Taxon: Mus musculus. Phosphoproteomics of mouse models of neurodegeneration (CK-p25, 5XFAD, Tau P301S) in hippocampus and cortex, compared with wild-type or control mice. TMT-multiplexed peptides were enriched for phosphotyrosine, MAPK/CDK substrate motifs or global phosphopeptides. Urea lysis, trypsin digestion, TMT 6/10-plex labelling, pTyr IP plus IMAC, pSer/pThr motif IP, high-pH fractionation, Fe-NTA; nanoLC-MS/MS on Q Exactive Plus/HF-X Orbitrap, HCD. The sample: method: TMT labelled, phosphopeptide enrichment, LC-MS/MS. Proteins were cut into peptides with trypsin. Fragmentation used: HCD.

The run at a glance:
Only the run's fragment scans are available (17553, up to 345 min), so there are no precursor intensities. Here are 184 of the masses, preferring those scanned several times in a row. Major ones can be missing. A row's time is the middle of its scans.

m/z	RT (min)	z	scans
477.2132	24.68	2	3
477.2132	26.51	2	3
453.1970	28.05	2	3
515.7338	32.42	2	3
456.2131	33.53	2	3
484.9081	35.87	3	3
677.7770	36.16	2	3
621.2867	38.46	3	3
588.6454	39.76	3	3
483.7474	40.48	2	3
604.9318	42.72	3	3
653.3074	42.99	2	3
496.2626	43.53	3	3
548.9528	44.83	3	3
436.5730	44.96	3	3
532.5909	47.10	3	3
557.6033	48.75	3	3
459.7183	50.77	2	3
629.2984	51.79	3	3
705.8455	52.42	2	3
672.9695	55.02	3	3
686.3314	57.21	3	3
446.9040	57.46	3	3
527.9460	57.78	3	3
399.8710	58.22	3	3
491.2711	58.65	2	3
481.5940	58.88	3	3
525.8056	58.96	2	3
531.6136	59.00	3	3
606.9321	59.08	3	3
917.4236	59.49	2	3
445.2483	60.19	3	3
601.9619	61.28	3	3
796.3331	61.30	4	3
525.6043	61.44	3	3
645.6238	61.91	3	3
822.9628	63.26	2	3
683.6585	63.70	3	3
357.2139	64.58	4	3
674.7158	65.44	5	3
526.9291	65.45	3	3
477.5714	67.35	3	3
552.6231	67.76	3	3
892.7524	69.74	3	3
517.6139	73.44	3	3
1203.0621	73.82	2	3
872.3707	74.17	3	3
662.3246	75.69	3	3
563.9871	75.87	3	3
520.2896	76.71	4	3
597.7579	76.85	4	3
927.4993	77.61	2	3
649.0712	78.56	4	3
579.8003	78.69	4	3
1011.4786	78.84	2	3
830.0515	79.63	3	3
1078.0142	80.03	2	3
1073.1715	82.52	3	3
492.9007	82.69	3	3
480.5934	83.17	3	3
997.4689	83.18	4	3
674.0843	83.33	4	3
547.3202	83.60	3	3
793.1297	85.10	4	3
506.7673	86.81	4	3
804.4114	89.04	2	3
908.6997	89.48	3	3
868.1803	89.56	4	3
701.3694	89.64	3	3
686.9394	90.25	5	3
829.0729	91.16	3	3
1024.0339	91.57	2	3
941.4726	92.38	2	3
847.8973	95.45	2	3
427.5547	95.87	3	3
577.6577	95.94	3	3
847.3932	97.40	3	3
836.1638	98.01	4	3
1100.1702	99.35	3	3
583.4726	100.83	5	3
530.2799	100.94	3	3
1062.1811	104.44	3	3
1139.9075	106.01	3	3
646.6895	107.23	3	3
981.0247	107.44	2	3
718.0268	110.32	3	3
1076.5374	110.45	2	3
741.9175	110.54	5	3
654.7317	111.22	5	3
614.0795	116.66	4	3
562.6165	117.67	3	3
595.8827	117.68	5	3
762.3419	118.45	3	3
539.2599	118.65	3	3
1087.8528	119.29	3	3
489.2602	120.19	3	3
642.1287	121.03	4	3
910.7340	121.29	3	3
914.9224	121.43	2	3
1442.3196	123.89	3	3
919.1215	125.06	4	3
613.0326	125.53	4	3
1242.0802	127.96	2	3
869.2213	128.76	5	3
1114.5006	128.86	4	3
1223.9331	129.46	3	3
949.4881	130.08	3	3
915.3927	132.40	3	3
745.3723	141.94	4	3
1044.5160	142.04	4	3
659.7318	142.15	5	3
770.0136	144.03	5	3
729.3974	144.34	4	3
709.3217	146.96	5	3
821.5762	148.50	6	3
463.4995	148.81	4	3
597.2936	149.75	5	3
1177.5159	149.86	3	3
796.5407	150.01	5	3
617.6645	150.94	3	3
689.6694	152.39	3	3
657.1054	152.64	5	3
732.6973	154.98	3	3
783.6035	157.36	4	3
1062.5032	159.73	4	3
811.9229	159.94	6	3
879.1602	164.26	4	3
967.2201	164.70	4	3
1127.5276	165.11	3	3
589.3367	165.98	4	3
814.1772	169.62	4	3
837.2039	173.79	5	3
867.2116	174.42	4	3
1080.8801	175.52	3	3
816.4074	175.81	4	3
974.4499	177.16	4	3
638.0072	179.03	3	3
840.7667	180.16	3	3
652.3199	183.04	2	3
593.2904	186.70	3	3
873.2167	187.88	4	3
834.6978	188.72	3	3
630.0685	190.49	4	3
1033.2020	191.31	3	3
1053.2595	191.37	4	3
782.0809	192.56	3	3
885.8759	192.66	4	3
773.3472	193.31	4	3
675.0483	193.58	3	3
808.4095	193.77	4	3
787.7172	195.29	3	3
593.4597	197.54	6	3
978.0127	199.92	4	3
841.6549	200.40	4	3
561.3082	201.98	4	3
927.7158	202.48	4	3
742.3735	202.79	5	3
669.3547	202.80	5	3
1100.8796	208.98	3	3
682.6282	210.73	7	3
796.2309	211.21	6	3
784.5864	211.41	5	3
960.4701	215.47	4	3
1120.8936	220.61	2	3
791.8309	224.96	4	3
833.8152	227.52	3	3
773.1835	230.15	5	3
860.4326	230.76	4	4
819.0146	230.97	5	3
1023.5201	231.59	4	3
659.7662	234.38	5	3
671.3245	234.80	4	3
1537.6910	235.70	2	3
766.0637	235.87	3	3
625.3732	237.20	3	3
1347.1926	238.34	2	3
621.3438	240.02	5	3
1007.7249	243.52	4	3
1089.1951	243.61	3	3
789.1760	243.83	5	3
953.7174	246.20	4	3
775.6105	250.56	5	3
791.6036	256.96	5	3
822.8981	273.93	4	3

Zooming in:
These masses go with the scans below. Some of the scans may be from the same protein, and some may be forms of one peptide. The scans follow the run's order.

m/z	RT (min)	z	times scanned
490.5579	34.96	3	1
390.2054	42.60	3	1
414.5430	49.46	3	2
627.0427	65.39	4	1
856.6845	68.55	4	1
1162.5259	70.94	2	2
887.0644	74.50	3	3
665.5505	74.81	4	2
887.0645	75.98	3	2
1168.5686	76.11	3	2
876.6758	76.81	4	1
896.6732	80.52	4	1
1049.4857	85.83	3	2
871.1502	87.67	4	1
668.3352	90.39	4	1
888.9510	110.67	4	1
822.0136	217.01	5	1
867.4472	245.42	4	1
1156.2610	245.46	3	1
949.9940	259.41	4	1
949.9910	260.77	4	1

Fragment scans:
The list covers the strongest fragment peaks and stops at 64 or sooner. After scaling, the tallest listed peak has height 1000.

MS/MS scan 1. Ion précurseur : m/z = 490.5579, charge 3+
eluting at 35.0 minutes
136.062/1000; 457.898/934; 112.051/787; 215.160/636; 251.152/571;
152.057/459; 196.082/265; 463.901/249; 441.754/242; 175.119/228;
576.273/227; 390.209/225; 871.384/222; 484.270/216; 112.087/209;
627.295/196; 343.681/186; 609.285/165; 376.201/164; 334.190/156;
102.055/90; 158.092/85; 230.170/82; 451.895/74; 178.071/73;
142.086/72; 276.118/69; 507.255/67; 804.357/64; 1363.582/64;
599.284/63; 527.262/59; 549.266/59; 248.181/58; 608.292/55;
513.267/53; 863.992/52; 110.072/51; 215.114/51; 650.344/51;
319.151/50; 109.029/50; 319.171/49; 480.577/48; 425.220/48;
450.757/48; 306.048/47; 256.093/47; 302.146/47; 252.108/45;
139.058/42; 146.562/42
Peak identities:
m/z 102.06: E immonium
m/z 112.09: R-NH3 immonium
m/z 158.09: y1-NH3
m/z 175.12: y1
m/z 215.11: y2-NH3
m/z 230.17: whole tag
m/z 251.15: b2^2+
m/z 302.15: y3-NH3
m/z 319.17: y3
m/z 334.19: b4-H3PO4^2+
m/z 390.21: y4
m/z 457.90: parent-H3PO4^3+
m/z 484.27: b2-NH3
m/z 527.26: b8-H3PO4^2+
m/z 576.27: y6
m/z 599.28: b10-H3PO4^2+
m/z 871.38: y9-H3PO4
Proposed peptide: [+229.1629]-RDPS[+79.9663]EGEASGR (99%)

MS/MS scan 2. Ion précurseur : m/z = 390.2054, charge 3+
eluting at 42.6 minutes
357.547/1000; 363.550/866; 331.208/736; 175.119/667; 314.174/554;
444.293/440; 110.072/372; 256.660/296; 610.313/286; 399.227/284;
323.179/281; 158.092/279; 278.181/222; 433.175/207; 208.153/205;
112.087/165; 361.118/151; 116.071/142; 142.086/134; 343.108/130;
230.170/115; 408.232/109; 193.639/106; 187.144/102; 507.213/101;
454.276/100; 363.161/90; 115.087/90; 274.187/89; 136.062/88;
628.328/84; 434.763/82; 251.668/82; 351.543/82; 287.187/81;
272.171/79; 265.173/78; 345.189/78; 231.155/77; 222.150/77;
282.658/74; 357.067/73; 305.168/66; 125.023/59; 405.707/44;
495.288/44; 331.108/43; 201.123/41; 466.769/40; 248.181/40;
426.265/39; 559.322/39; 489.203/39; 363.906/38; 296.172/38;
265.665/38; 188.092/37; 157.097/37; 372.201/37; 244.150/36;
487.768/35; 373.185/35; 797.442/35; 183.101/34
Peak identities:
m/z 112.09: R-NH3 immonium
m/z 157.10: internal-GV
m/z 158.09: y1-NH3
m/z 175.12: y1
m/z 193.64: b1^2+
m/z 222.15: b2^2+
m/z 230.17: whole tag
m/z 256.66: b3-H3PO4^2+
m/z 274.19: y2
m/z 314.17: b4-H3PO4^2+
m/z 331.21: y3
m/z 357.55: parent-H3PO4^3+
m/z 363.16: b4^2+
m/z 399.23: b6-H3PO4^2+
m/z 426.27: b2-NH3
m/z 444.29: y4
m/z 559.32: y5
m/z 797.44: b6-H3PO4
Proposed peptide: [+229.1629]-RGS[+79.9663]DIGVR (99%)

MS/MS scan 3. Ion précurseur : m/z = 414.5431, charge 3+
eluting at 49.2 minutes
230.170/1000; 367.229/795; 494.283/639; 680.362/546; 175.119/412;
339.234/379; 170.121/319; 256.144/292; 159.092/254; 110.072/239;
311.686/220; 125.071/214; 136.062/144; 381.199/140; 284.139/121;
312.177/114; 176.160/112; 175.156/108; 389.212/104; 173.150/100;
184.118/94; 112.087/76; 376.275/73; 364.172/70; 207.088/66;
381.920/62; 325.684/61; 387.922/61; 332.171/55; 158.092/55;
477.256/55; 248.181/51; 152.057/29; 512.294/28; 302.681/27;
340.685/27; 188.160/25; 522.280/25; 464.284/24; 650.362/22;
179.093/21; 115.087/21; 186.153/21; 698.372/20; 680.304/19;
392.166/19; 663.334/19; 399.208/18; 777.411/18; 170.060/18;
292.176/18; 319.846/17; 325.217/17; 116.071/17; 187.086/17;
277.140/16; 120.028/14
Peak identities:
m/z 110.07: H immonium
m/z 112.09: R-NH3 immonium
m/z 158.09: y1-NH3
m/z 159.09: W immonium
m/z 175.12: y1
m/z 184.12: b1^2+
m/z 230.17: whole tag
m/z 256.14: internal-PW-CO
m/z 284.14: internal-PW
m/z 312.18: y2
m/z 325.68: b3^2+
m/z 339.23: a1
m/z 340.69: y5-H3PO4^2+
m/z 367.23: b1
m/z 381.20: y3-H3PO4
m/z 389.21: y6-H3PO4^2+
m/z 464.28: b2
m/z 494.28: y4-H3PO4
m/z 650.36: b3
m/z 680.36: y5-H3PO4
m/z 777.41: y6-H3PO4
Proposed peptide: [+229.1629]-HPWIS[+79.9663]HR (99%)

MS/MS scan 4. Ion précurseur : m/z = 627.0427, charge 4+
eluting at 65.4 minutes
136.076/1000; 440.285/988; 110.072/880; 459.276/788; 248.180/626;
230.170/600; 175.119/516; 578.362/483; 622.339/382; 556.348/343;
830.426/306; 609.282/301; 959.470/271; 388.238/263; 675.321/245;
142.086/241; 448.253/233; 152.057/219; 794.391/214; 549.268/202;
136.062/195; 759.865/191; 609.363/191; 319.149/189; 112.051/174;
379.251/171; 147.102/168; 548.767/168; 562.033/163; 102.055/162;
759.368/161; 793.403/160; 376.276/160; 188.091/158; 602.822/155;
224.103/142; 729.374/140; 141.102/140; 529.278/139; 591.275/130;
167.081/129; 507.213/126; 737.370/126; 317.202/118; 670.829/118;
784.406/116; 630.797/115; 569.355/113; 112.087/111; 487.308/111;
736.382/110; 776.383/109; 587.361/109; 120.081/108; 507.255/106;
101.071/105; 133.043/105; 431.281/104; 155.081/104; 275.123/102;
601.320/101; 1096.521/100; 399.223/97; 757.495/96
Peak identities:
m/z 102.06: E immonium
m/z 110.07: H immonium
m/z 112.09: R-NH3 immonium
m/z 120.08: F immonium
m/z 136.08: Y immonium
m/z 155.08: internal-GP
m/z 175.12: y1
m/z 230.17: whole tag
m/z 317.20: b1
m/z 388.24: b2
m/z 431.28: a3
m/z 459.28: b3
m/z 548.77: y10^2+
m/z 549.27: y10^2+ isotope
m/z 601.32: y5
m/z 622.34: b4
m/z 675.32: y13-H3PO4^2+
m/z 729.37: y7
m/z 736.38: b5
m/z 759.37: y15-H3PO4^2+
m/z 759.87: y15-H3PO4^2+ isotope
m/z 776.38: b6-NH3
m/z 793.40: b6
m/z 830.43: y8
m/z 959.47: y9
m/z 1096.52: y10
Proposed peptide: [+229.1629]-SAAYNGPPAS[+79.9663]PSHETGAFAHAR (75%); or [+229.1629]-SAAYNGPPASPS[+79.9663]HETGAFAHAR (25%)
Localization is not certain.

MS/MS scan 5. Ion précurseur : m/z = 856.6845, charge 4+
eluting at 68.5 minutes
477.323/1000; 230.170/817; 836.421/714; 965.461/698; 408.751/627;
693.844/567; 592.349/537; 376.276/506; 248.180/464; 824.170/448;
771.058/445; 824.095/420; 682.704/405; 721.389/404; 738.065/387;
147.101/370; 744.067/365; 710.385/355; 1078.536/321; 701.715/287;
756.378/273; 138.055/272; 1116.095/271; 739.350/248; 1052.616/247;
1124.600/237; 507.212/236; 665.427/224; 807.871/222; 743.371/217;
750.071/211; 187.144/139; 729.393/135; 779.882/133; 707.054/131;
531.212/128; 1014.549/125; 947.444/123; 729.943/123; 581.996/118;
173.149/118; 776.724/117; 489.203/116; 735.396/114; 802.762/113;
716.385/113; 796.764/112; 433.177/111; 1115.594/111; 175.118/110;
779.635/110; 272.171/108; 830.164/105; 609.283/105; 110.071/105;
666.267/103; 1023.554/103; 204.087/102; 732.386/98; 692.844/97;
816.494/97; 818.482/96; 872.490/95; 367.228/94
Peak identities:
m/z 230.17: whole tag
m/z 376.28: y1
m/z 408.75: b3^2+
m/z 477.32: y2
m/z 592.35: y3
m/z 665.43: b6^2+
m/z 721.39: y4
m/z 729.94: b7^2+
m/z 816.49: b3
m/z 836.42: y5
m/z 872.49: b10-H3PO4^2+
m/z 947.44: y6-H2O
m/z 965.46: y6
m/z 1023.55: b13-H3PO4^2+
m/z 1078.54: y7
m/z 1124.60: b15-H3PO4^2+
Proposed peptide: [+229.1629]-K[+229.1629]NDGVK[+229.1629]ESS[+79.9663]ESTNTTIEDEDTK[+229.1629] (40%); or [+229.1629]-K[+229.1629]NDGVK[+229.1629]ES[+79.9663]SESTNTTIEDEDTK[+229.1629] (40%); or [+229.1629]-K[+229.1629]NDGVK[+229.1629]ESSES[+79.9663]TNTTIEDEDTK[+229.1629] (10%); or [+229.1629]-K[+229.1629]NDGVK[+229.1629]ESSEST[+79.9663]NTTIEDEDTK[+229.1629] (5%)
Localization is not certain.

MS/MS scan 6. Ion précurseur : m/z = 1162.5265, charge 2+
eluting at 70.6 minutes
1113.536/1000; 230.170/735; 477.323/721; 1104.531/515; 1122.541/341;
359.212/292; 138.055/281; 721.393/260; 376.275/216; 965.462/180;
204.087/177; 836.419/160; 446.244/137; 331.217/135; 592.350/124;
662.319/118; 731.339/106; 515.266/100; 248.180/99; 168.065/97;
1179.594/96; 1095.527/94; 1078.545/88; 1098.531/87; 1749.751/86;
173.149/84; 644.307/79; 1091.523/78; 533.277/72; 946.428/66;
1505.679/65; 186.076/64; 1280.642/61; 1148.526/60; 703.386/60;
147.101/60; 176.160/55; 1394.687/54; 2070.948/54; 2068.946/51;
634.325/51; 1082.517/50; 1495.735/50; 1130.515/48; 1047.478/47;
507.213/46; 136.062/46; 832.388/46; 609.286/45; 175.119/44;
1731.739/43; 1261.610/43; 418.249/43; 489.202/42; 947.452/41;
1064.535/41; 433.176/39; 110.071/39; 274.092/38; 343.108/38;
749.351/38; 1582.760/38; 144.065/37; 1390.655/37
Peak identities:
m/z 230.17: whole tag
m/z 331.22: a1
m/z 359.21: b1
m/z 376.28: y1
m/z 418.25: a2
m/z 446.24: b2
m/z 477.32: y2
m/z 515.27: b3-H2O
m/z 533.28: b3
m/z 592.35: y3
m/z 634.33: a4
m/z 644.31: b4-H2O
m/z 662.32: b4
m/z 703.39: y4-H2O
m/z 721.39: y4
m/z 731.34: b5-H3PO4
m/z 832.39: b6-H3PO4
m/z 836.42: y5
m/z 946.43: b7-H3PO4
m/z 947.45: y6-H2O
m/z 965.46: y6
m/z 1047.48: b8-H3PO4
m/z 1078.55: y7
m/z 1113.54: parent-H3PO4^2+
m/z 1148.53: b9-H3PO4
m/z 1179.59: y8
m/z 1261.61: b10-H3PO4
m/z 1280.64: y9
m/z 1390.66: b11-H3PO4
m/z 1394.69: y10
m/z 1495.74: y11
m/z 1505.68: b12-H3PO4
m/z 1749.75: b14-H3PO4
Proposed peptide: [+229.1629]-ESSES[+79.9663]TNTTIEDEDTK[+229.1629] (55%); or [+229.1629]-ESSEST[+79.9663]NTTIEDEDTK[+229.1629] (40%)
Localization is not certain.

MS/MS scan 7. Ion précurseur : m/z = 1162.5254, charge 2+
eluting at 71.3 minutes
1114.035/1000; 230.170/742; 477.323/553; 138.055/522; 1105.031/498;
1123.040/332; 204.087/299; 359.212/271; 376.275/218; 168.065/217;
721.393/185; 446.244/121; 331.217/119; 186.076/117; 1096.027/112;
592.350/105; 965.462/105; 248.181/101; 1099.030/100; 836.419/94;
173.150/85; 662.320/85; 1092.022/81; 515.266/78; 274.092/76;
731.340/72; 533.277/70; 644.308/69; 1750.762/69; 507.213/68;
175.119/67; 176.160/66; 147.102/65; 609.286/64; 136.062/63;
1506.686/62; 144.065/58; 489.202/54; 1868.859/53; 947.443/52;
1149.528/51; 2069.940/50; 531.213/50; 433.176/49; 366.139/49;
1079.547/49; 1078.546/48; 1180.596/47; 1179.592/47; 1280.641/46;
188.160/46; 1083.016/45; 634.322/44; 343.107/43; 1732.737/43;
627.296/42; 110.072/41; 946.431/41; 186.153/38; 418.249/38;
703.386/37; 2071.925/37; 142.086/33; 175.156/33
Peak identities:
m/z 230.17: whole tag
m/z 331.22: a1
m/z 359.21: b1
m/z 376.28: y1
m/z 418.25: a2
m/z 446.24: b2
m/z 477.32: y2
m/z 515.27: b3-H2O
m/z 533.28: b3
m/z 592.35: y3
m/z 634.32: a4
m/z 644.31: b4-H2O
m/z 662.32: b4
m/z 703.39: y4-H2O
m/z 721.39: y4
m/z 731.34: b5-H3PO4
m/z 836.42: y5
m/z 946.43: b7-H3PO4
m/z 947.44: y6-H2O
m/z 965.46: y6
m/z 1078.55: y7
m/z 1079.55: y7 isotope
m/z 1179.59: y8
m/z 1180.60: y8 isotope
m/z 1280.64: y9
Proposed peptide: [+229.1629]-ESSES[+79.9663]TNTTIEDEDTK[+229.1629] (85%); or [+229.1629]-ESSEST[+79.9663]NTTIEDEDTK[+229.1629] (10%)
Localization is not certain.

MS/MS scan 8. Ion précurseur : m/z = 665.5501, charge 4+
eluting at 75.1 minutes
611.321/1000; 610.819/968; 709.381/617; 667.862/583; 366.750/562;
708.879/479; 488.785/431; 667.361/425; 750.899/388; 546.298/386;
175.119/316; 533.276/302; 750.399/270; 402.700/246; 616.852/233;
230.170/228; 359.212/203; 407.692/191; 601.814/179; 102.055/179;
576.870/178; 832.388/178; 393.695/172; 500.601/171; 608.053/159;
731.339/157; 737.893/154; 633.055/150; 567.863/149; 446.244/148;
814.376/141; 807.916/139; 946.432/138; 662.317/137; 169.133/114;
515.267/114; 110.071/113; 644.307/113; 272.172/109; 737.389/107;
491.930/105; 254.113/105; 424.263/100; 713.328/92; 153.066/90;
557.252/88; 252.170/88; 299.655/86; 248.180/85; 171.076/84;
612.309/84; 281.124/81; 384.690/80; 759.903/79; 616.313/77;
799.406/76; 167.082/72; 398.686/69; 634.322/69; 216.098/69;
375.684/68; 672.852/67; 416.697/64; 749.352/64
Compared with scan 7, this peptide measures about 335.14 Da heavier. The peaks in common include scan 7's b1, b2, b3 and b4.
Peak identities:
m/z 102.06: E immonium
m/z 175.12: y1
m/z 216.10: internal-NT
m/z 230.17: whole tag
m/z 359.21: b1
m/z 366.75: y4^2+
m/z 424.26: y5^2+
m/z 446.24: b2
m/z 488.79: y6^2+
m/z 515.27: b3-H2O
m/z 533.28: b3
m/z 546.30: y7^2+
m/z 601.81: y8-H2O^2+
m/z 610.82: y8^2+
m/z 611.32: y8^2+ isotope
m/z 634.32: a4
m/z 644.31: b4-H2O
m/z 662.32: b4
m/z 667.36: y9^2+
m/z 667.86: y9^2+ isotope
m/z 708.88: y10-H3PO4^2+
m/z 709.38: y10-H3PO4^2+ isotope
m/z 731.34: b5-H2O
m/z 749.35: b5
m/z 832.39: b6-H3PO4
m/z 946.43: b7-H3PO4
Proposed peptide: [+229.1629]-ESSEST[+79.9663]NTT[+79.9663]IEDEDTK[+229.1629]VR (55%); or [+229.1629]-ESSES[+79.9663]TNTT[+79.9663]IEDEDTK[+229.1629]VR (20%); or [+229.1629]-ESSESTNT[+79.9663]T[+79.9663]IEDEDTK[+229.1629]VR (10%); or [+229.1629]-ESSEST[+79.9663]NT[+79.9663]TIEDEDTK[+229.1629]VR (5%)
Localization is not certain.

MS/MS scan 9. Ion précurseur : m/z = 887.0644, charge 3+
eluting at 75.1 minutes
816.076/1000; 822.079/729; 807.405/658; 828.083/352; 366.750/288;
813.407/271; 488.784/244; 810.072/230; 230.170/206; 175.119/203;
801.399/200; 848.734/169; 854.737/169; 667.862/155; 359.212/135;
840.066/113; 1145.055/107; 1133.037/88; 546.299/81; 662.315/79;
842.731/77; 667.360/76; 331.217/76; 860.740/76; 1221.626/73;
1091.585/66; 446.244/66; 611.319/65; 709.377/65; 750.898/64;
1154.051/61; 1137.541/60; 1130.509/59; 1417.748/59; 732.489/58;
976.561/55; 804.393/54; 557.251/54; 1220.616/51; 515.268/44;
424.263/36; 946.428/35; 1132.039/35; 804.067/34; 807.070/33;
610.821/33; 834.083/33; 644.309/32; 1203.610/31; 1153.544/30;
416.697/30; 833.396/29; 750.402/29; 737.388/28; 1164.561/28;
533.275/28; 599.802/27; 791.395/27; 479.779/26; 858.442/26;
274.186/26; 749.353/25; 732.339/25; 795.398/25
Peak identities:
m/z 175.12: y1
m/z 230.17: whole tag
m/z 274.19: y2
m/z 331.22: a1
m/z 359.21: b1
m/z 366.75: y4^2+
m/z 424.26: y5^2+
m/z 446.24: b2
m/z 479.78: y6-H2O^2+
m/z 488.78: y6^2+
m/z 515.27: b3-H2O
m/z 533.28: b3
m/z 546.30: y7^2+
m/z 610.82: y8^2+
m/z 644.31: b4-H2O
m/z 662.32: b4
m/z 667.36: y9^2+
m/z 709.38: y10-NH3^2+
m/z 732.49: y4
m/z 749.35: b5
m/z 946.43: b7-H3PO4
m/z 976.56: y6
m/z 1091.59: y7
m/z 1203.61: y8-NH3
m/z 1220.62: y8
m/z 1221.63: y8 isotope
m/z 1417.75: y10-NH3
Proposed peptide: [+229.1629]-ESSEST[+79.9663]NT[+79.9663]TIEDEDTK[+229.1629]VR (40%); or [+229.1629]-ESSEST[+79.9663]NTT[+79.9663]IEDEDTK[+229.1629]VR (30%); or [+229.1629]-ESSES[+79.9663]TNT[+79.9663]TIEDEDTK[+229.1629]VR (15%); or [+229.1629]-ESSES[+79.9663]TNTT[+79.9663]IEDEDTK[+229.1629]VR (10%)
Localization is not certain.

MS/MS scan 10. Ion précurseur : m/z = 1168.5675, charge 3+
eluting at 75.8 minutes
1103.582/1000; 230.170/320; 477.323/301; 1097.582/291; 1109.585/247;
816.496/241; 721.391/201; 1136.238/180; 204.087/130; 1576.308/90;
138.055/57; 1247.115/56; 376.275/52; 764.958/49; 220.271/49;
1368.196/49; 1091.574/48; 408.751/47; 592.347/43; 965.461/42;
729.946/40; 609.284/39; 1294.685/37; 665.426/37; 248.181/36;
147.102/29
Peak identities:
m/z 230.17: whole tag
m/z 376.28: y1
m/z 408.75: b3^2+
m/z 477.32: y2
m/z 592.35: y3
m/z 665.43: b6^2+
m/z 721.39: y4
m/z 729.95: b7^2+
m/z 816.50: b3
m/z 965.46: y6
Proposed peptide: [+229.1629]-K[+229.1629]NDGVK[+229.1629]ESS[+79.9663]ES[+79.9663]TNTTIEDEDTK[+229.1629] (10%); or [+229.1629]-K[+229.1629]NDGVK[+229.1629]ES[+79.9663]S[+79.9663]ESTNTTIEDEDTK[+229.1629] (10%); or [+229.1629]-K[+229.1629]NDGVK[+229.1629]ES[+79.9663]SES[+79.9663]TNTTIEDEDTK[+229.1629] (10%); or [+229.1629]-K[+229.1629]NDGVK[+229.1629]ESS[+79.9663]ESTNT[+79.9663]TIEDEDTK[+229.1629] (5%); or anything else (65%)
Localization is not certain.

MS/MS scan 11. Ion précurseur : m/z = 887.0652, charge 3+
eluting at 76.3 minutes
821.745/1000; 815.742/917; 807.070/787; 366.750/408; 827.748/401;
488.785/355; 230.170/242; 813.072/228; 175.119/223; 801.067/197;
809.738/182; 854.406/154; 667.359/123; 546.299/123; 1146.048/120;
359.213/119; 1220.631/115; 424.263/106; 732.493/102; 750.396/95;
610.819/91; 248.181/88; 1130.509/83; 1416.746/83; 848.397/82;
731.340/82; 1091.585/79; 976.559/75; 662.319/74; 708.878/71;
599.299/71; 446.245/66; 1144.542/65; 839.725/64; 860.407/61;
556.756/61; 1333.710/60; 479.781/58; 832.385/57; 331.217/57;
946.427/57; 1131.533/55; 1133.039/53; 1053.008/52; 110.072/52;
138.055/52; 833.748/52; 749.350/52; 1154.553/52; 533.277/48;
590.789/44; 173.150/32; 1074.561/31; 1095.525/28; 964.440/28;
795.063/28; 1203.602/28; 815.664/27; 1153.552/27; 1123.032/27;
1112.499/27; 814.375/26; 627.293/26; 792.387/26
Compared with scan 7, the neutral mass is about 335.14 Da heavier. The peaks in common include that scan's b1, b2, b3 and b4.
Peak identities:
m/z 175.12: y1
m/z 230.17: whole tag
m/z 331.22: a1
m/z 359.21: b1
m/z 366.75: y4^2+
m/z 424.26: y5^2+
m/z 446.25: b2
m/z 479.78: y6-H2O^2+
m/z 488.79: y6^2+
m/z 533.28: b3
m/z 546.30: y7^2+
m/z 610.82: y8^2+
m/z 662.32: b4
m/z 667.36: y9^2+
m/z 708.88: y10-H3PO4^2+
m/z 731.34: b5-H2O
m/z 732.49: y4
m/z 749.35: b5
m/z 832.39: b6-H2O
m/z 854.41: parent-H3PO4^3+
m/z 946.43: b7-H2O
m/z 964.44: b7
m/z 976.56: y6
m/z 1074.56: y7-NH3
m/z 1091.59: y7
m/z 1203.60: y8-NH3
m/z 1220.63: y8
m/z 1333.71: y9
m/z 1416.75: y10-H3PO4
Proposed peptide: [+229.1629]-ESSESTNT[+79.9663]T[+79.9663]IEDEDTK[+229.1629]VR (70%); or [+229.1629]-ESSEST[+79.9663]NTT[+79.9663]IEDEDTK[+229.1629]VR (20%); or [+229.1629]-ESSES[+79.9663]TNTT[+79.9663]IEDEDTK[+229.1629]VR (5%)
Localization is not certain.

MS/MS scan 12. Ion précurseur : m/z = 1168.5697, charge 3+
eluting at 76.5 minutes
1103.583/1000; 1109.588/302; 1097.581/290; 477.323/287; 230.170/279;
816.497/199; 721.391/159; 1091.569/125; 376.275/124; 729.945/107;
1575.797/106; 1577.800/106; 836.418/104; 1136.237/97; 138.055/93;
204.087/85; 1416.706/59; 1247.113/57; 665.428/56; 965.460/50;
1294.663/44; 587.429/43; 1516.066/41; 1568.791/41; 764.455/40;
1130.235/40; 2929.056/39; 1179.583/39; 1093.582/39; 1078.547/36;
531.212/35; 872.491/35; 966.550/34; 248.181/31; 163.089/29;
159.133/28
Peak identities:
m/z 230.17: whole tag
m/z 376.28: y1
m/z 477.32: y2
m/z 587.43: b1
m/z 665.43: b6^2+
m/z 721.39: y4
m/z 729.95: b7^2+
m/z 764.46: b8-H3PO4^2+
m/z 816.50: b3
m/z 836.42: y5
m/z 872.49: b10-H3PO4^2+
m/z 965.46: y6
m/z 1078.55: y7
m/z 1179.58: y8
Proposed peptide: [+229.1629]-K[+229.1629]NDGVK[+229.1629]ES[+79.9663]SES[+79.9663]TNTTIEDEDTK[+229.1629] (35%); or [+229.1629]-K[+229.1629]NDGVK[+229.1629]ES[+79.9663]SESTNT[+79.9663]TIEDEDTK[+229.1629] (30%); or [+229.1629]-K[+229.1629]NDGVK[+229.1629]ES[+79.9663]SEST[+79.9663]NTTIEDEDTK[+229.1629] (20%); or anything else (15%)
Localization is not certain.

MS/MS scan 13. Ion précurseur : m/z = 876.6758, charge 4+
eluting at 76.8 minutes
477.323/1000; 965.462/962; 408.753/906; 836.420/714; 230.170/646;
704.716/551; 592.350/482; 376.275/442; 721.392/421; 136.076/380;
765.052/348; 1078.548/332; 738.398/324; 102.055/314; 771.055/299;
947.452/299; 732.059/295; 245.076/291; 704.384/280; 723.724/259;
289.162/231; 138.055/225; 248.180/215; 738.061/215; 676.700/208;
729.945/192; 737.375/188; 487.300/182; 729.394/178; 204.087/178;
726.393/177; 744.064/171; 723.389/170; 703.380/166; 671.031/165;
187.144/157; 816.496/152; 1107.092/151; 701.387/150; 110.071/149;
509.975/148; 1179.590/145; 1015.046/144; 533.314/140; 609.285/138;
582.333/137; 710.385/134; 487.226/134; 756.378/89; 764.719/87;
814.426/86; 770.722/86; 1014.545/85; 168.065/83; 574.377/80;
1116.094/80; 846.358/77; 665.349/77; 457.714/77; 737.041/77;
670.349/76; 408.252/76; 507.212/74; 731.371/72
Peak identities:
m/z 102.06: E immonium
m/z 230.17: whole tag
m/z 376.28: y1
m/z 408.75: b3^2+
m/z 477.32: y2
m/z 592.35: y3
m/z 703.38: y4-H2O
m/z 721.39: y4
m/z 729.95: b7^2+
m/z 816.50: b3
m/z 836.42: y5
m/z 947.45: y6-H2O
m/z 965.46: y6
m/z 1078.55: y7
m/z 1179.59: y8
Proposed peptide: [+229.1629]-K[+229.1629]NDGVK[+229.1629]ESS[+79.9663]ES[+79.9663]TNTTIEDEDTK[+229.1629] (20%); or [+229.1629]-K[+229.1629]NDGVK[+229.1629]ES[+79.9663]S[+79.9663]ESTNTTIEDEDTK[+229.1629] (15%); or [+229.1629]-K[+229.1629]NDGVK[+229.1629]ES[+79.9663]SES[+79.9663]TNTTIEDEDTK[+229.1629] (10%); or [+229.1629]-K[+229.1629]NDGVK[+229.1629]ESS[+79.9663]EST[+79.9663]NTTIEDEDTK[+229.1629] (10%); or anything else (45%)
Localization is not certain.

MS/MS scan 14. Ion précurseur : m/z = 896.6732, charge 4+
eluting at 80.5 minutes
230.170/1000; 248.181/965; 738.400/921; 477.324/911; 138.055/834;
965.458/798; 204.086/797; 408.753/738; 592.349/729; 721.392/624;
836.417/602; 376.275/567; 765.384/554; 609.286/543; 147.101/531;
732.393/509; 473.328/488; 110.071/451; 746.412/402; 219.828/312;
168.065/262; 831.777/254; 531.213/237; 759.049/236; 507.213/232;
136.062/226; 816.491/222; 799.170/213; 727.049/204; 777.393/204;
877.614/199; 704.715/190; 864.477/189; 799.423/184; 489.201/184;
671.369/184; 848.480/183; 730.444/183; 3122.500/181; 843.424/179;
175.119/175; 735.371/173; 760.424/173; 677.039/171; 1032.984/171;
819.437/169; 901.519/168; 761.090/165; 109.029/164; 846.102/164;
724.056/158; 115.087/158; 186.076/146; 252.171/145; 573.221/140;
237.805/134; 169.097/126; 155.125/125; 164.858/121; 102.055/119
Peak identities:
m/z 102.06: E immonium
m/z 230.17: whole tag
m/z 376.28: y1
m/z 408.75: b3^2+
m/z 477.32: y2
m/z 592.35: y3
m/z 721.39: y4
m/z 816.49: b3
m/z 836.42: y5
m/z 965.46: y6
Proposed peptide: [+229.1629]-K[+229.1629]NDGVK[+229.1629]ES[+79.9663]S[+79.9663]ES[+79.9663]TNTTIEDEDTK[+229.1629] (10%); or [+229.1629]-K[+229.1629]NDGVK[+229.1629]ES[+79.9663]SES[+79.9663]TNT[+79.9663]TIEDEDTK[+229.1629] (5%); or [+229.1629]-K[+229.1629]NDGVK[+229.1629]ESS[+79.9663]ES[+79.9663]TNT[+79.9663]TIEDEDTK[+229.1629] (5%); or [+229.1629]-K[+229.1629]NDGVK[+229.1629]ES[+79.9663]SES[+79.9663]T[+79.9663]NTTIEDEDTK[+229.1629] (5%); or anything else (75%)
Localization is not certain.

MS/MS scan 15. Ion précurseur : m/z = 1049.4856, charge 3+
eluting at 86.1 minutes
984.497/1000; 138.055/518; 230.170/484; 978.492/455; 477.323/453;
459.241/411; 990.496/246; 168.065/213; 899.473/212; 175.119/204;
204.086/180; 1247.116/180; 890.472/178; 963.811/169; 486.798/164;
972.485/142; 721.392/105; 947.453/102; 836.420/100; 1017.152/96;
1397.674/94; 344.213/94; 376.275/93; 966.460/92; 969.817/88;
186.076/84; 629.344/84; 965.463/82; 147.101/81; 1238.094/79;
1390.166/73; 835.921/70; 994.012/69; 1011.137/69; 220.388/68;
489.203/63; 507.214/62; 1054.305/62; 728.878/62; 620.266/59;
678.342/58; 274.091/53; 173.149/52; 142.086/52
Peak identities:
m/z 230.17: whole tag
m/z 344.21: b1
m/z 376.28: y1
m/z 459.24: b2
m/z 477.32: y2
m/z 486.80: b5^2+
m/z 629.34: b8-H3PO4^2+
m/z 721.39: y4
m/z 836.42: y5
m/z 947.45: y6-H2O
m/z 965.46: y6
m/z 966.46: y6 isotope
Proposed peptide: [+229.1629]-NDGVK[+229.1629]ES[+79.9663]SES[+79.9663]TNTTIEDEDTK[+229.1629] (15%); or [+229.1629]-NDGVK[+229.1629]ESS[+79.9663]ES[+79.9663]TNTTIEDEDTK[+229.1629] (15%); or [+229.1629]-NDGVK[+229.1629]ESS[+79.9663]ESTNT[+79.9663]TIEDEDTK[+229.1629] (10%); or [+229.1629]-NDGVK[+229.1629]ES[+79.9663]SESTNT[+79.9663]TIEDEDTK[+229.1629] (10%); or anything else (50%)
Localization is not certain.

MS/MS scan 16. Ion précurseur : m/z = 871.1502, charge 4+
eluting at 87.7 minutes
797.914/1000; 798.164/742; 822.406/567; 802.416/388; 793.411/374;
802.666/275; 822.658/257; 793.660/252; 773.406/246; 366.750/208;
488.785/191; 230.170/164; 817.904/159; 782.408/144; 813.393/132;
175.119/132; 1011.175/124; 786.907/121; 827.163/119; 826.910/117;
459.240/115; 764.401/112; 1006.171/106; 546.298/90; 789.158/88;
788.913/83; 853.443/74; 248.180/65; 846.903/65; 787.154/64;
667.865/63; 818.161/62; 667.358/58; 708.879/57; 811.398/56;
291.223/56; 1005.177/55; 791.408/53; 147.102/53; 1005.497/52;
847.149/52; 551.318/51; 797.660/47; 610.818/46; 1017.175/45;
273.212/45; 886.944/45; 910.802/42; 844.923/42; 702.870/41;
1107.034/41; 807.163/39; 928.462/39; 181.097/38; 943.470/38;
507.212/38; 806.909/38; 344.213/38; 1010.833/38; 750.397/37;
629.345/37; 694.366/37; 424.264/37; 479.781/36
Peak identities:
m/z 175.12: y1
m/z 230.17: whole tag
m/z 344.21: b1
m/z 366.75: y4^2+
m/z 424.26: y5^2+
m/z 459.24: b2
m/z 479.78: y6-H2O^2+
m/z 488.79: y6^2+
m/z 546.30: y7^2+
m/z 551.32: b6^2+
m/z 610.82: y8^2+
m/z 629.35: b8-H2O^2+
m/z 667.36: y9^2+
m/z 667.87: y9^2+ isotope
m/z 694.37: b9-NH3^2+
m/z 702.87: b9^2+
m/z 708.88: y10-H3PO4^2+
m/z 844.92: b12-H3PO4^2+
Proposed peptide: [+229.1629]-NDGVK[+229.1629]ESSES[+79.9663]TNT[+79.9663]T[+79.9663]IEDEDTK[+229.1629]VR (15%); or [+229.1629]-NDGVK[+229.1629]ESS[+79.9663]ESTNT[+79.9663]T[+79.9663]IEDEDTK[+229.1629]VR (10%); or [+229.1629]-NDGVK[+229.1629]ESS[+79.9663]ES[+79.9663]TNTT[+79.9663]IEDEDTK[+229.1629]VR (10%); or [+229.1629]-NDGVK[+229.1629]ES[+79.9663]SESTNT[+79.9663]T[+79.9663]IEDEDTK[+229.1629]VR (10%); or anything else (55%)
Localization is not certain.

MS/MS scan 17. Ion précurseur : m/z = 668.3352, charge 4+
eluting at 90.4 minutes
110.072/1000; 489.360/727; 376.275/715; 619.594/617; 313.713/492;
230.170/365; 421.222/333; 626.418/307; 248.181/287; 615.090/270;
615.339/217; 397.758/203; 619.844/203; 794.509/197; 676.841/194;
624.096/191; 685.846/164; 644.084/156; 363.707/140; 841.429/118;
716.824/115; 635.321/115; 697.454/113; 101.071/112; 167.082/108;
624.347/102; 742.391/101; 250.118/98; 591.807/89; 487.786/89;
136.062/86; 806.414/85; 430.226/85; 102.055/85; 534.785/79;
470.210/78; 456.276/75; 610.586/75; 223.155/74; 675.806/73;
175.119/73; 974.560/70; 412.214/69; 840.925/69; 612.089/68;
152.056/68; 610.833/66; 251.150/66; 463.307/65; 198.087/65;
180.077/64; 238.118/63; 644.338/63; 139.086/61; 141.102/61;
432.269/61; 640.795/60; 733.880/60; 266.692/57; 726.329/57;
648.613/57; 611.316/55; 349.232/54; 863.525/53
Peak identities:
m/z 101.07: Q immonium
m/z 110.07: H immonium
m/z 223.16: internal-HL-CO
m/z 230.17: whole tag
m/z 251.15: internal-HL
m/z 313.71: y3^2+
m/z 349.23: y4^2+
m/z 363.71: b5-H3PO4^2+
m/z 376.28: y1
m/z 397.76: y5^2+
m/z 421.22: b6-H3PO4^2+
m/z 430.23: internal-STLQ
m/z 432.27: y6-H3PO4^2+
m/z 456.28: b2-NH3
m/z 470.21: b6^2+
m/z 489.36: y2
m/z 534.79: b8-H3PO4^2+
m/z 591.81: b9-H3PO4^2+
m/z 626.42: y3
m/z 635.32: b10-H3PO4^2+
m/z 640.80: b9^2+
m/z 685.85: b11-H3PO4^2+
m/z 697.45: y4
m/z 742.39: b12-H3PO4^2+
m/z 794.51: y5
m/z 806.41: b13-H3PO4^2+
m/z 841.43: b6-H3PO4
m/z 863.53: y6-H3PO4
Proposed peptide: [+229.1629]-SRPSS[+79.9663]DLNNSTLQS[+79.9663]PAHLK[+229.1629] (75%); or [+229.1629]-SRPS[+79.9663]SDLNNSTLQS[+79.9663]PAHLK[+229.1629] (20%)
Localization is not certain.

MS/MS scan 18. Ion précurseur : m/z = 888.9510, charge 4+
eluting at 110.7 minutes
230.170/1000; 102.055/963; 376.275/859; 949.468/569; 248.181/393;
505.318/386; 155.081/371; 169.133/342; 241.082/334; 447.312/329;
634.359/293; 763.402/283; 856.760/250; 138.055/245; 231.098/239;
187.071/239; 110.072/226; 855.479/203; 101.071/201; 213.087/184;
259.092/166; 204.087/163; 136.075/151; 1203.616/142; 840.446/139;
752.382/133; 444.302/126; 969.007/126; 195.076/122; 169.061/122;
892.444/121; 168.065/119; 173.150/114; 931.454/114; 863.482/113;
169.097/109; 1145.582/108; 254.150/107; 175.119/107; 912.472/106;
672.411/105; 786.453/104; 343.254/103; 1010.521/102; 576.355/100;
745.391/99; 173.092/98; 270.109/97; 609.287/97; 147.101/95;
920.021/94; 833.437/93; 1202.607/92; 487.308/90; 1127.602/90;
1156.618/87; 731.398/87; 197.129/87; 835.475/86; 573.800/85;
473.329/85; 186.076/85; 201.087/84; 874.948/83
Peak identities:
m/z 101.07: Q immonium
m/z 102.06: E immonium
m/z 230.17: whole tag
m/z 254.15: internal-GPV
m/z 343.25: b1
m/z 376.28: y1
m/z 444.30: b2
m/z 487.31: y2-H2O
m/z 505.32: y2
m/z 634.36: y3
m/z 672.41: b4
m/z 745.39: y4-H2O
m/z 763.40: y4
m/z 786.45: b5
m/z 855.48: b6-H3PO4
m/z 874.95: b11-NH3^2+
m/z 892.44: y5
m/z 931.45: y6-H2O
m/z 949.47: y6
m/z 1010.52: b14-NH3^2+
m/z 1145.58: y8
m/z 1202.61: y9
Proposed peptide: [+229.1629]-LTVENS[+79.9663]PK[+229.1629]QETGITEGQGPVGEEEEK[+229.1629] (95%)

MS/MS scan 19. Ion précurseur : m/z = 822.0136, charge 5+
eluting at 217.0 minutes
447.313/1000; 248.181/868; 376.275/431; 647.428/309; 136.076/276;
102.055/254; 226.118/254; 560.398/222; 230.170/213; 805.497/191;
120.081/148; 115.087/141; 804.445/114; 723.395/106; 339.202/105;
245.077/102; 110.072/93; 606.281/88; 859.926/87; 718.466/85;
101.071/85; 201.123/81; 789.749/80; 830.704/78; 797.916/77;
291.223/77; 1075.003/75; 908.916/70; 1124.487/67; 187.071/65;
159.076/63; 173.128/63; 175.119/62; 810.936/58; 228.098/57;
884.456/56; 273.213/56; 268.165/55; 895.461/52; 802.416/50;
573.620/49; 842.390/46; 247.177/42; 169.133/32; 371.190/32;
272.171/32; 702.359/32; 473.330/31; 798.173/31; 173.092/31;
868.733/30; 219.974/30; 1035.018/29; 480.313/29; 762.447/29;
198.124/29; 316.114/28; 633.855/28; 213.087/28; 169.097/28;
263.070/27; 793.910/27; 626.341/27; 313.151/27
Peak identities: no ion series assigned
Proposed peptide: unassigned

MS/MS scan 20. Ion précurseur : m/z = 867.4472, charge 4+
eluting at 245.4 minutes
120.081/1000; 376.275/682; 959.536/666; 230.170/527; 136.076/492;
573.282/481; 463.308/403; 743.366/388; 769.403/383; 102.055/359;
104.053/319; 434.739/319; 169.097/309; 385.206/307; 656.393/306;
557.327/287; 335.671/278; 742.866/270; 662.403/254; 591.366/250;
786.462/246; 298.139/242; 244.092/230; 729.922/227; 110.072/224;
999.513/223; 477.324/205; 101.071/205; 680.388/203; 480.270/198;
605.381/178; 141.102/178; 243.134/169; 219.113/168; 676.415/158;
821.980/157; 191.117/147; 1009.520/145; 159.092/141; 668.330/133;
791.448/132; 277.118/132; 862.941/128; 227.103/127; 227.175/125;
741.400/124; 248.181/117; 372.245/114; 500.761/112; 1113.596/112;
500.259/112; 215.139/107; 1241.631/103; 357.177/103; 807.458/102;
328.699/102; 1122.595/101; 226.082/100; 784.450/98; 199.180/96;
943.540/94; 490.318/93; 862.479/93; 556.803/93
Peak identities:
m/z 101.07: Q immonium
m/z 102.06: E immonium
m/z 104.05: M immonium
m/z 120.08: F immonium
m/z 136.08: Y immonium
m/z 230.17: whole tag
m/z 298.14: internal-PAE
m/z 357.18: internal-LEN
m/z 376.28: y1
m/z 463.31: y2
m/z 480.27: y7^2+
m/z 573.28: b3
m/z 591.37: y3
m/z 662.40: y4
m/z 769.40: b5
m/z 791.45: y5
m/z 862.48: y6
m/z 862.94: parent-H2O^4+
m/z 959.54: y7
m/z 999.51: b7
m/z 1241.63: b9
Proposed peptide: [+229.1629]-DNNPVVMLENELMYGVAFELPAEAQSK[+229.1629] (90%)

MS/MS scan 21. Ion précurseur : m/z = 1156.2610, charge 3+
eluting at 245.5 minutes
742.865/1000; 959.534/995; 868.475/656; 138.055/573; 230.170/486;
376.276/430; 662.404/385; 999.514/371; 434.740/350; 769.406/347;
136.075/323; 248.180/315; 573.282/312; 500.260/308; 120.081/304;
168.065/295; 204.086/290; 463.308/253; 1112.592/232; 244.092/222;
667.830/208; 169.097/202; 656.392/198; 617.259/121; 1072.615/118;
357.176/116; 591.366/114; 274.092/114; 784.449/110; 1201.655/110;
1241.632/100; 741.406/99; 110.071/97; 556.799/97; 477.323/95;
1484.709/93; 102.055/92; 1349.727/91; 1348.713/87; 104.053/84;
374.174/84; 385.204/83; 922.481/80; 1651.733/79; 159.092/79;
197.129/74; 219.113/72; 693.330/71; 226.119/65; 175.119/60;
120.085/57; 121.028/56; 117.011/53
Same neutral mass as scan 20, at another charge and at about the same time. Recurring here: scan 20's b5, b7, b9, y1, y2, y3, y4 and y7.
Peak identities:
m/z 102.06: E immonium
m/z 104.05: M immonium
m/z 120.08: F immonium
m/z 136.08: Y immonium
m/z 169.10: internal-PA
m/z 197.13: internal-PV
m/z 219.11: internal-AF
m/z 230.17: whole tag
m/z 244.09: internal-EN
m/z 357.18: internal-LEN
m/z 374.17: internal-MLE
m/z 376.28: y1
m/z 463.31: y2
m/z 573.28: b3
m/z 591.37: y3
m/z 662.40: y4
m/z 741.41: a5
m/z 769.41: b5
m/z 868.48: b6
m/z 959.53: y7
m/z 999.51: b7
m/z 1072.62: y8
m/z 1112.59: b8
m/z 1201.66: y9
m/z 1241.63: b9
m/z 1348.71: y10
m/z 1349.73: y10 isotope
m/z 1484.71: b11
Proposed peptide: [+229.1629]-DNNPVVMLENELMYGVAFELPAEAQSK[+229.1629] (99%)

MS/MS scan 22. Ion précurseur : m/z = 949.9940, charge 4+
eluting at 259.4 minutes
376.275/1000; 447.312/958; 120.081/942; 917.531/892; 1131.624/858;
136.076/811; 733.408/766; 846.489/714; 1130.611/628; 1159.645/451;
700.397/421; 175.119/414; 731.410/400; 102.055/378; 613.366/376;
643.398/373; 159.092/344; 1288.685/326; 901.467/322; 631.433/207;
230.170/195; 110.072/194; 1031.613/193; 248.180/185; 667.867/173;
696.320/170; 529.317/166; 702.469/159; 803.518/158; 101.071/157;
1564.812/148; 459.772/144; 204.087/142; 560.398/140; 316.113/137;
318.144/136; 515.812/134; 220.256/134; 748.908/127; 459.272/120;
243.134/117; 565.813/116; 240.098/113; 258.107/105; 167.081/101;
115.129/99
Peak identities:
m/z 101.07: Q immonium
m/z 102.06: E immonium
m/z 120.08: F immonium
m/z 136.08: Y immonium
m/z 159.09: W immonium
m/z 175.12: y1
m/z 230.17: whole tag
m/z 240.10: internal-EQ-H2O
m/z 243.13: internal-IE
m/z 258.11: internal-EQ
m/z 316.11: internal-EGE
m/z 318.14: internal-PGY
m/z 529.32: b3
m/z 565.81: y10^2+
m/z 613.37: y5
m/z 700.40: y6
m/z 733.41: b5
m/z 846.49: b6
m/z 917.53: b7
m/z 1130.61: y10
m/z 1131.62: y10 isotope
m/z 1159.65: b9
m/z 1288.69: y12
Proposed peptide: [+229.1629]-LADFGLAIEVEGEQQAWFGFAGTPGYLSPEVLR (90%)

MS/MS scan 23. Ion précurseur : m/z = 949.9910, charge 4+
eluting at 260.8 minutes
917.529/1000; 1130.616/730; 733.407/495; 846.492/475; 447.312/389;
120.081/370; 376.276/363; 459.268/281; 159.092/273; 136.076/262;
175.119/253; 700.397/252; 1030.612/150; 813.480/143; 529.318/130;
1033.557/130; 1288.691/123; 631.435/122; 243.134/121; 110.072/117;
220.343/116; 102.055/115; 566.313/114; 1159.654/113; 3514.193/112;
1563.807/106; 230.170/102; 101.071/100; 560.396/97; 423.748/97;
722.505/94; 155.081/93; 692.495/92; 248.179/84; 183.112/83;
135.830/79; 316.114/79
The same precursor as scan 22. The peaks in common include scan 22's b5, b6, b7, b9, y1, y6, y10 and y12.
Peak identities:
m/z 101.07: Q immonium
m/z 102.06: E immonium
m/z 120.08: F immonium
m/z 136.08: Y immonium
m/z 155.08: internal-PG
m/z 159.09: W immonium
m/z 175.12: y1
m/z 230.17: whole tag
m/z 243.13: internal-IE
m/z 316.11: internal-EGE
m/z 529.32: b3
m/z 700.40: y6
m/z 733.41: b5
m/z 813.48: y7
m/z 846.49: b6
m/z 917.53: b7
m/z 1030.61: b8
m/z 1033.56: y9
m/z 1130.62: y10
m/z 1159.65: b9
m/z 1288.69: y12
m/z 1563.81: y15
Proposed peptide: [+229.1629]-LADFGLAIEVEGEQQAWFGFAGTPGYLSPEVLR (90%)

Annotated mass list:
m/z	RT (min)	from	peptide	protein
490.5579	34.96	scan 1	[+229.1629]-RDPS[+79.9663]EGEASGR	Mark1
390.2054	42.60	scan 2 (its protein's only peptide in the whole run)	[+229.1629]-RGS[+79.9663]DIGVR	Sh3bp5l (rests on one peptide)
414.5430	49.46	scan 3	[+229.1629]-HPWIS[+79.9663]HR	Camk2a
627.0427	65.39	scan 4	[+229.1629]-SAAYNGPPAS[+79.9663]PSHETGAFAHAR (site uncertain)	Mark1
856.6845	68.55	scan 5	[+229.1629]-K[+229.1629]NDGVK[+229.1629]ESS[+79.9663]ESTNTTIEDEDTK[+229.1629] (site uncertain)	Camk2a
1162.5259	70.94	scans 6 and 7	[+229.1629]-ESSES[+79.9663]TNTTIEDEDTK[+229.1629] (site uncertain)	Camk2a
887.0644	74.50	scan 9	[+229.1629]-ESSEST[+79.9663]NT[+79.9663]TIEDEDTK[+229.1629]VR (site uncertain)	Camk2a
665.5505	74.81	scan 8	[+229.1629]-ESSEST[+79.9663]NTT[+79.9663]IEDEDTK[+229.1629]VR (site uncertain)	Camk2a
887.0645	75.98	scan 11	[+229.1629]-ESSESTNT[+79.9663]T[+79.9663]IEDEDTK[+229.1629]VR (site uncertain)	Camk2a
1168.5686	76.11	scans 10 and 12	[+229.1629]-K[+229.1629]NDGVK[+229.1629]ES[+79.9663]SES[+79.9663]TNTTIEDEDTK[+229.1629] (site uncertain)	Camk2a
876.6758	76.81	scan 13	[+229.1629]-K[+229.1629]NDGVK[+229.1629]ESS[+79.9663]ES[+79.9663]TNTTIEDEDTK[+229.1629] (only a guess)	Camk2a, if the peptide is right
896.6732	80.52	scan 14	[+229.1629]-K[+229.1629]NDGVK[+229.1629]ES[+79.9663]S[+79.9663]ES[+79.9663]TNTTIEDEDTK[+229.1629] (only a guess)	Camk2a, if the peptide is right
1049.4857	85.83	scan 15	[+229.1629]-NDGVK[+229.1629]ES[+79.9663]SES[+79.9663]TNTTIEDEDTK[+229.1629] (only a guess)	Camk2a, if the peptide is right
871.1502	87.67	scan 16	[+229.1629]-NDGVK[+229.1629]ESSES[+79.9663]TNT[+79.9663]T[+79.9663]IEDEDTK[+229.1629]VR (only a guess)	Camk2a, if the peptide is right
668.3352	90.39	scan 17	[+229.1629]-SRPSS[+79.9663]DLNNSTLQS[+79.9663]PAHLK[+229.1629] (site uncertain)	Mark1
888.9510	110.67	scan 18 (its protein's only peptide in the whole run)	[+229.1629]-LTVENS[+79.9663]PK[+229.1629]QETGITEGQGPVGEEEEK[+229.1629]	Denr (rests on one peptide)
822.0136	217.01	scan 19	unlabelled	-
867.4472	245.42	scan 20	[+229.1629]-DNNPVVMLENELMYGVAFELPAEAQSK[+229.1629]	Pdhb
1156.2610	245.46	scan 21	[+229.1629]-DNNPVVMLENELMYGVAFELPAEAQSK[+229.1629]	Pdhb
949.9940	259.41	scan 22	[+229.1629]-LADFGLAIEVEGEQQAWFGFAGTPGYLSPEVLR	Camk2a
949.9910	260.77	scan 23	[+229.1629]-LADFGLAIEVEGEQQAWFGFAGTPGYLSPEVLR	Camk2a

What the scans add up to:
- Scans 1, 4 and 17: 3 peptides of Serine/threonine-protein kinase MARK1 (Mark1, Q8VHJ5). These scans cover residues 390-408, 624-645 and 663-673 of its 795 residues.
- Scans 3, 5, 6, 7, 8, 9, 11, 12, 22 and 23: 5 peptides of Calcium/calmodulin-dependent protein kinase type II subunit alpha (Camk2a, P11798). These scans cover residues 154-186, 268-274 and 323-346 of its 478 residues. Scans 10, 13, 14, 15 and 16 may belong here too.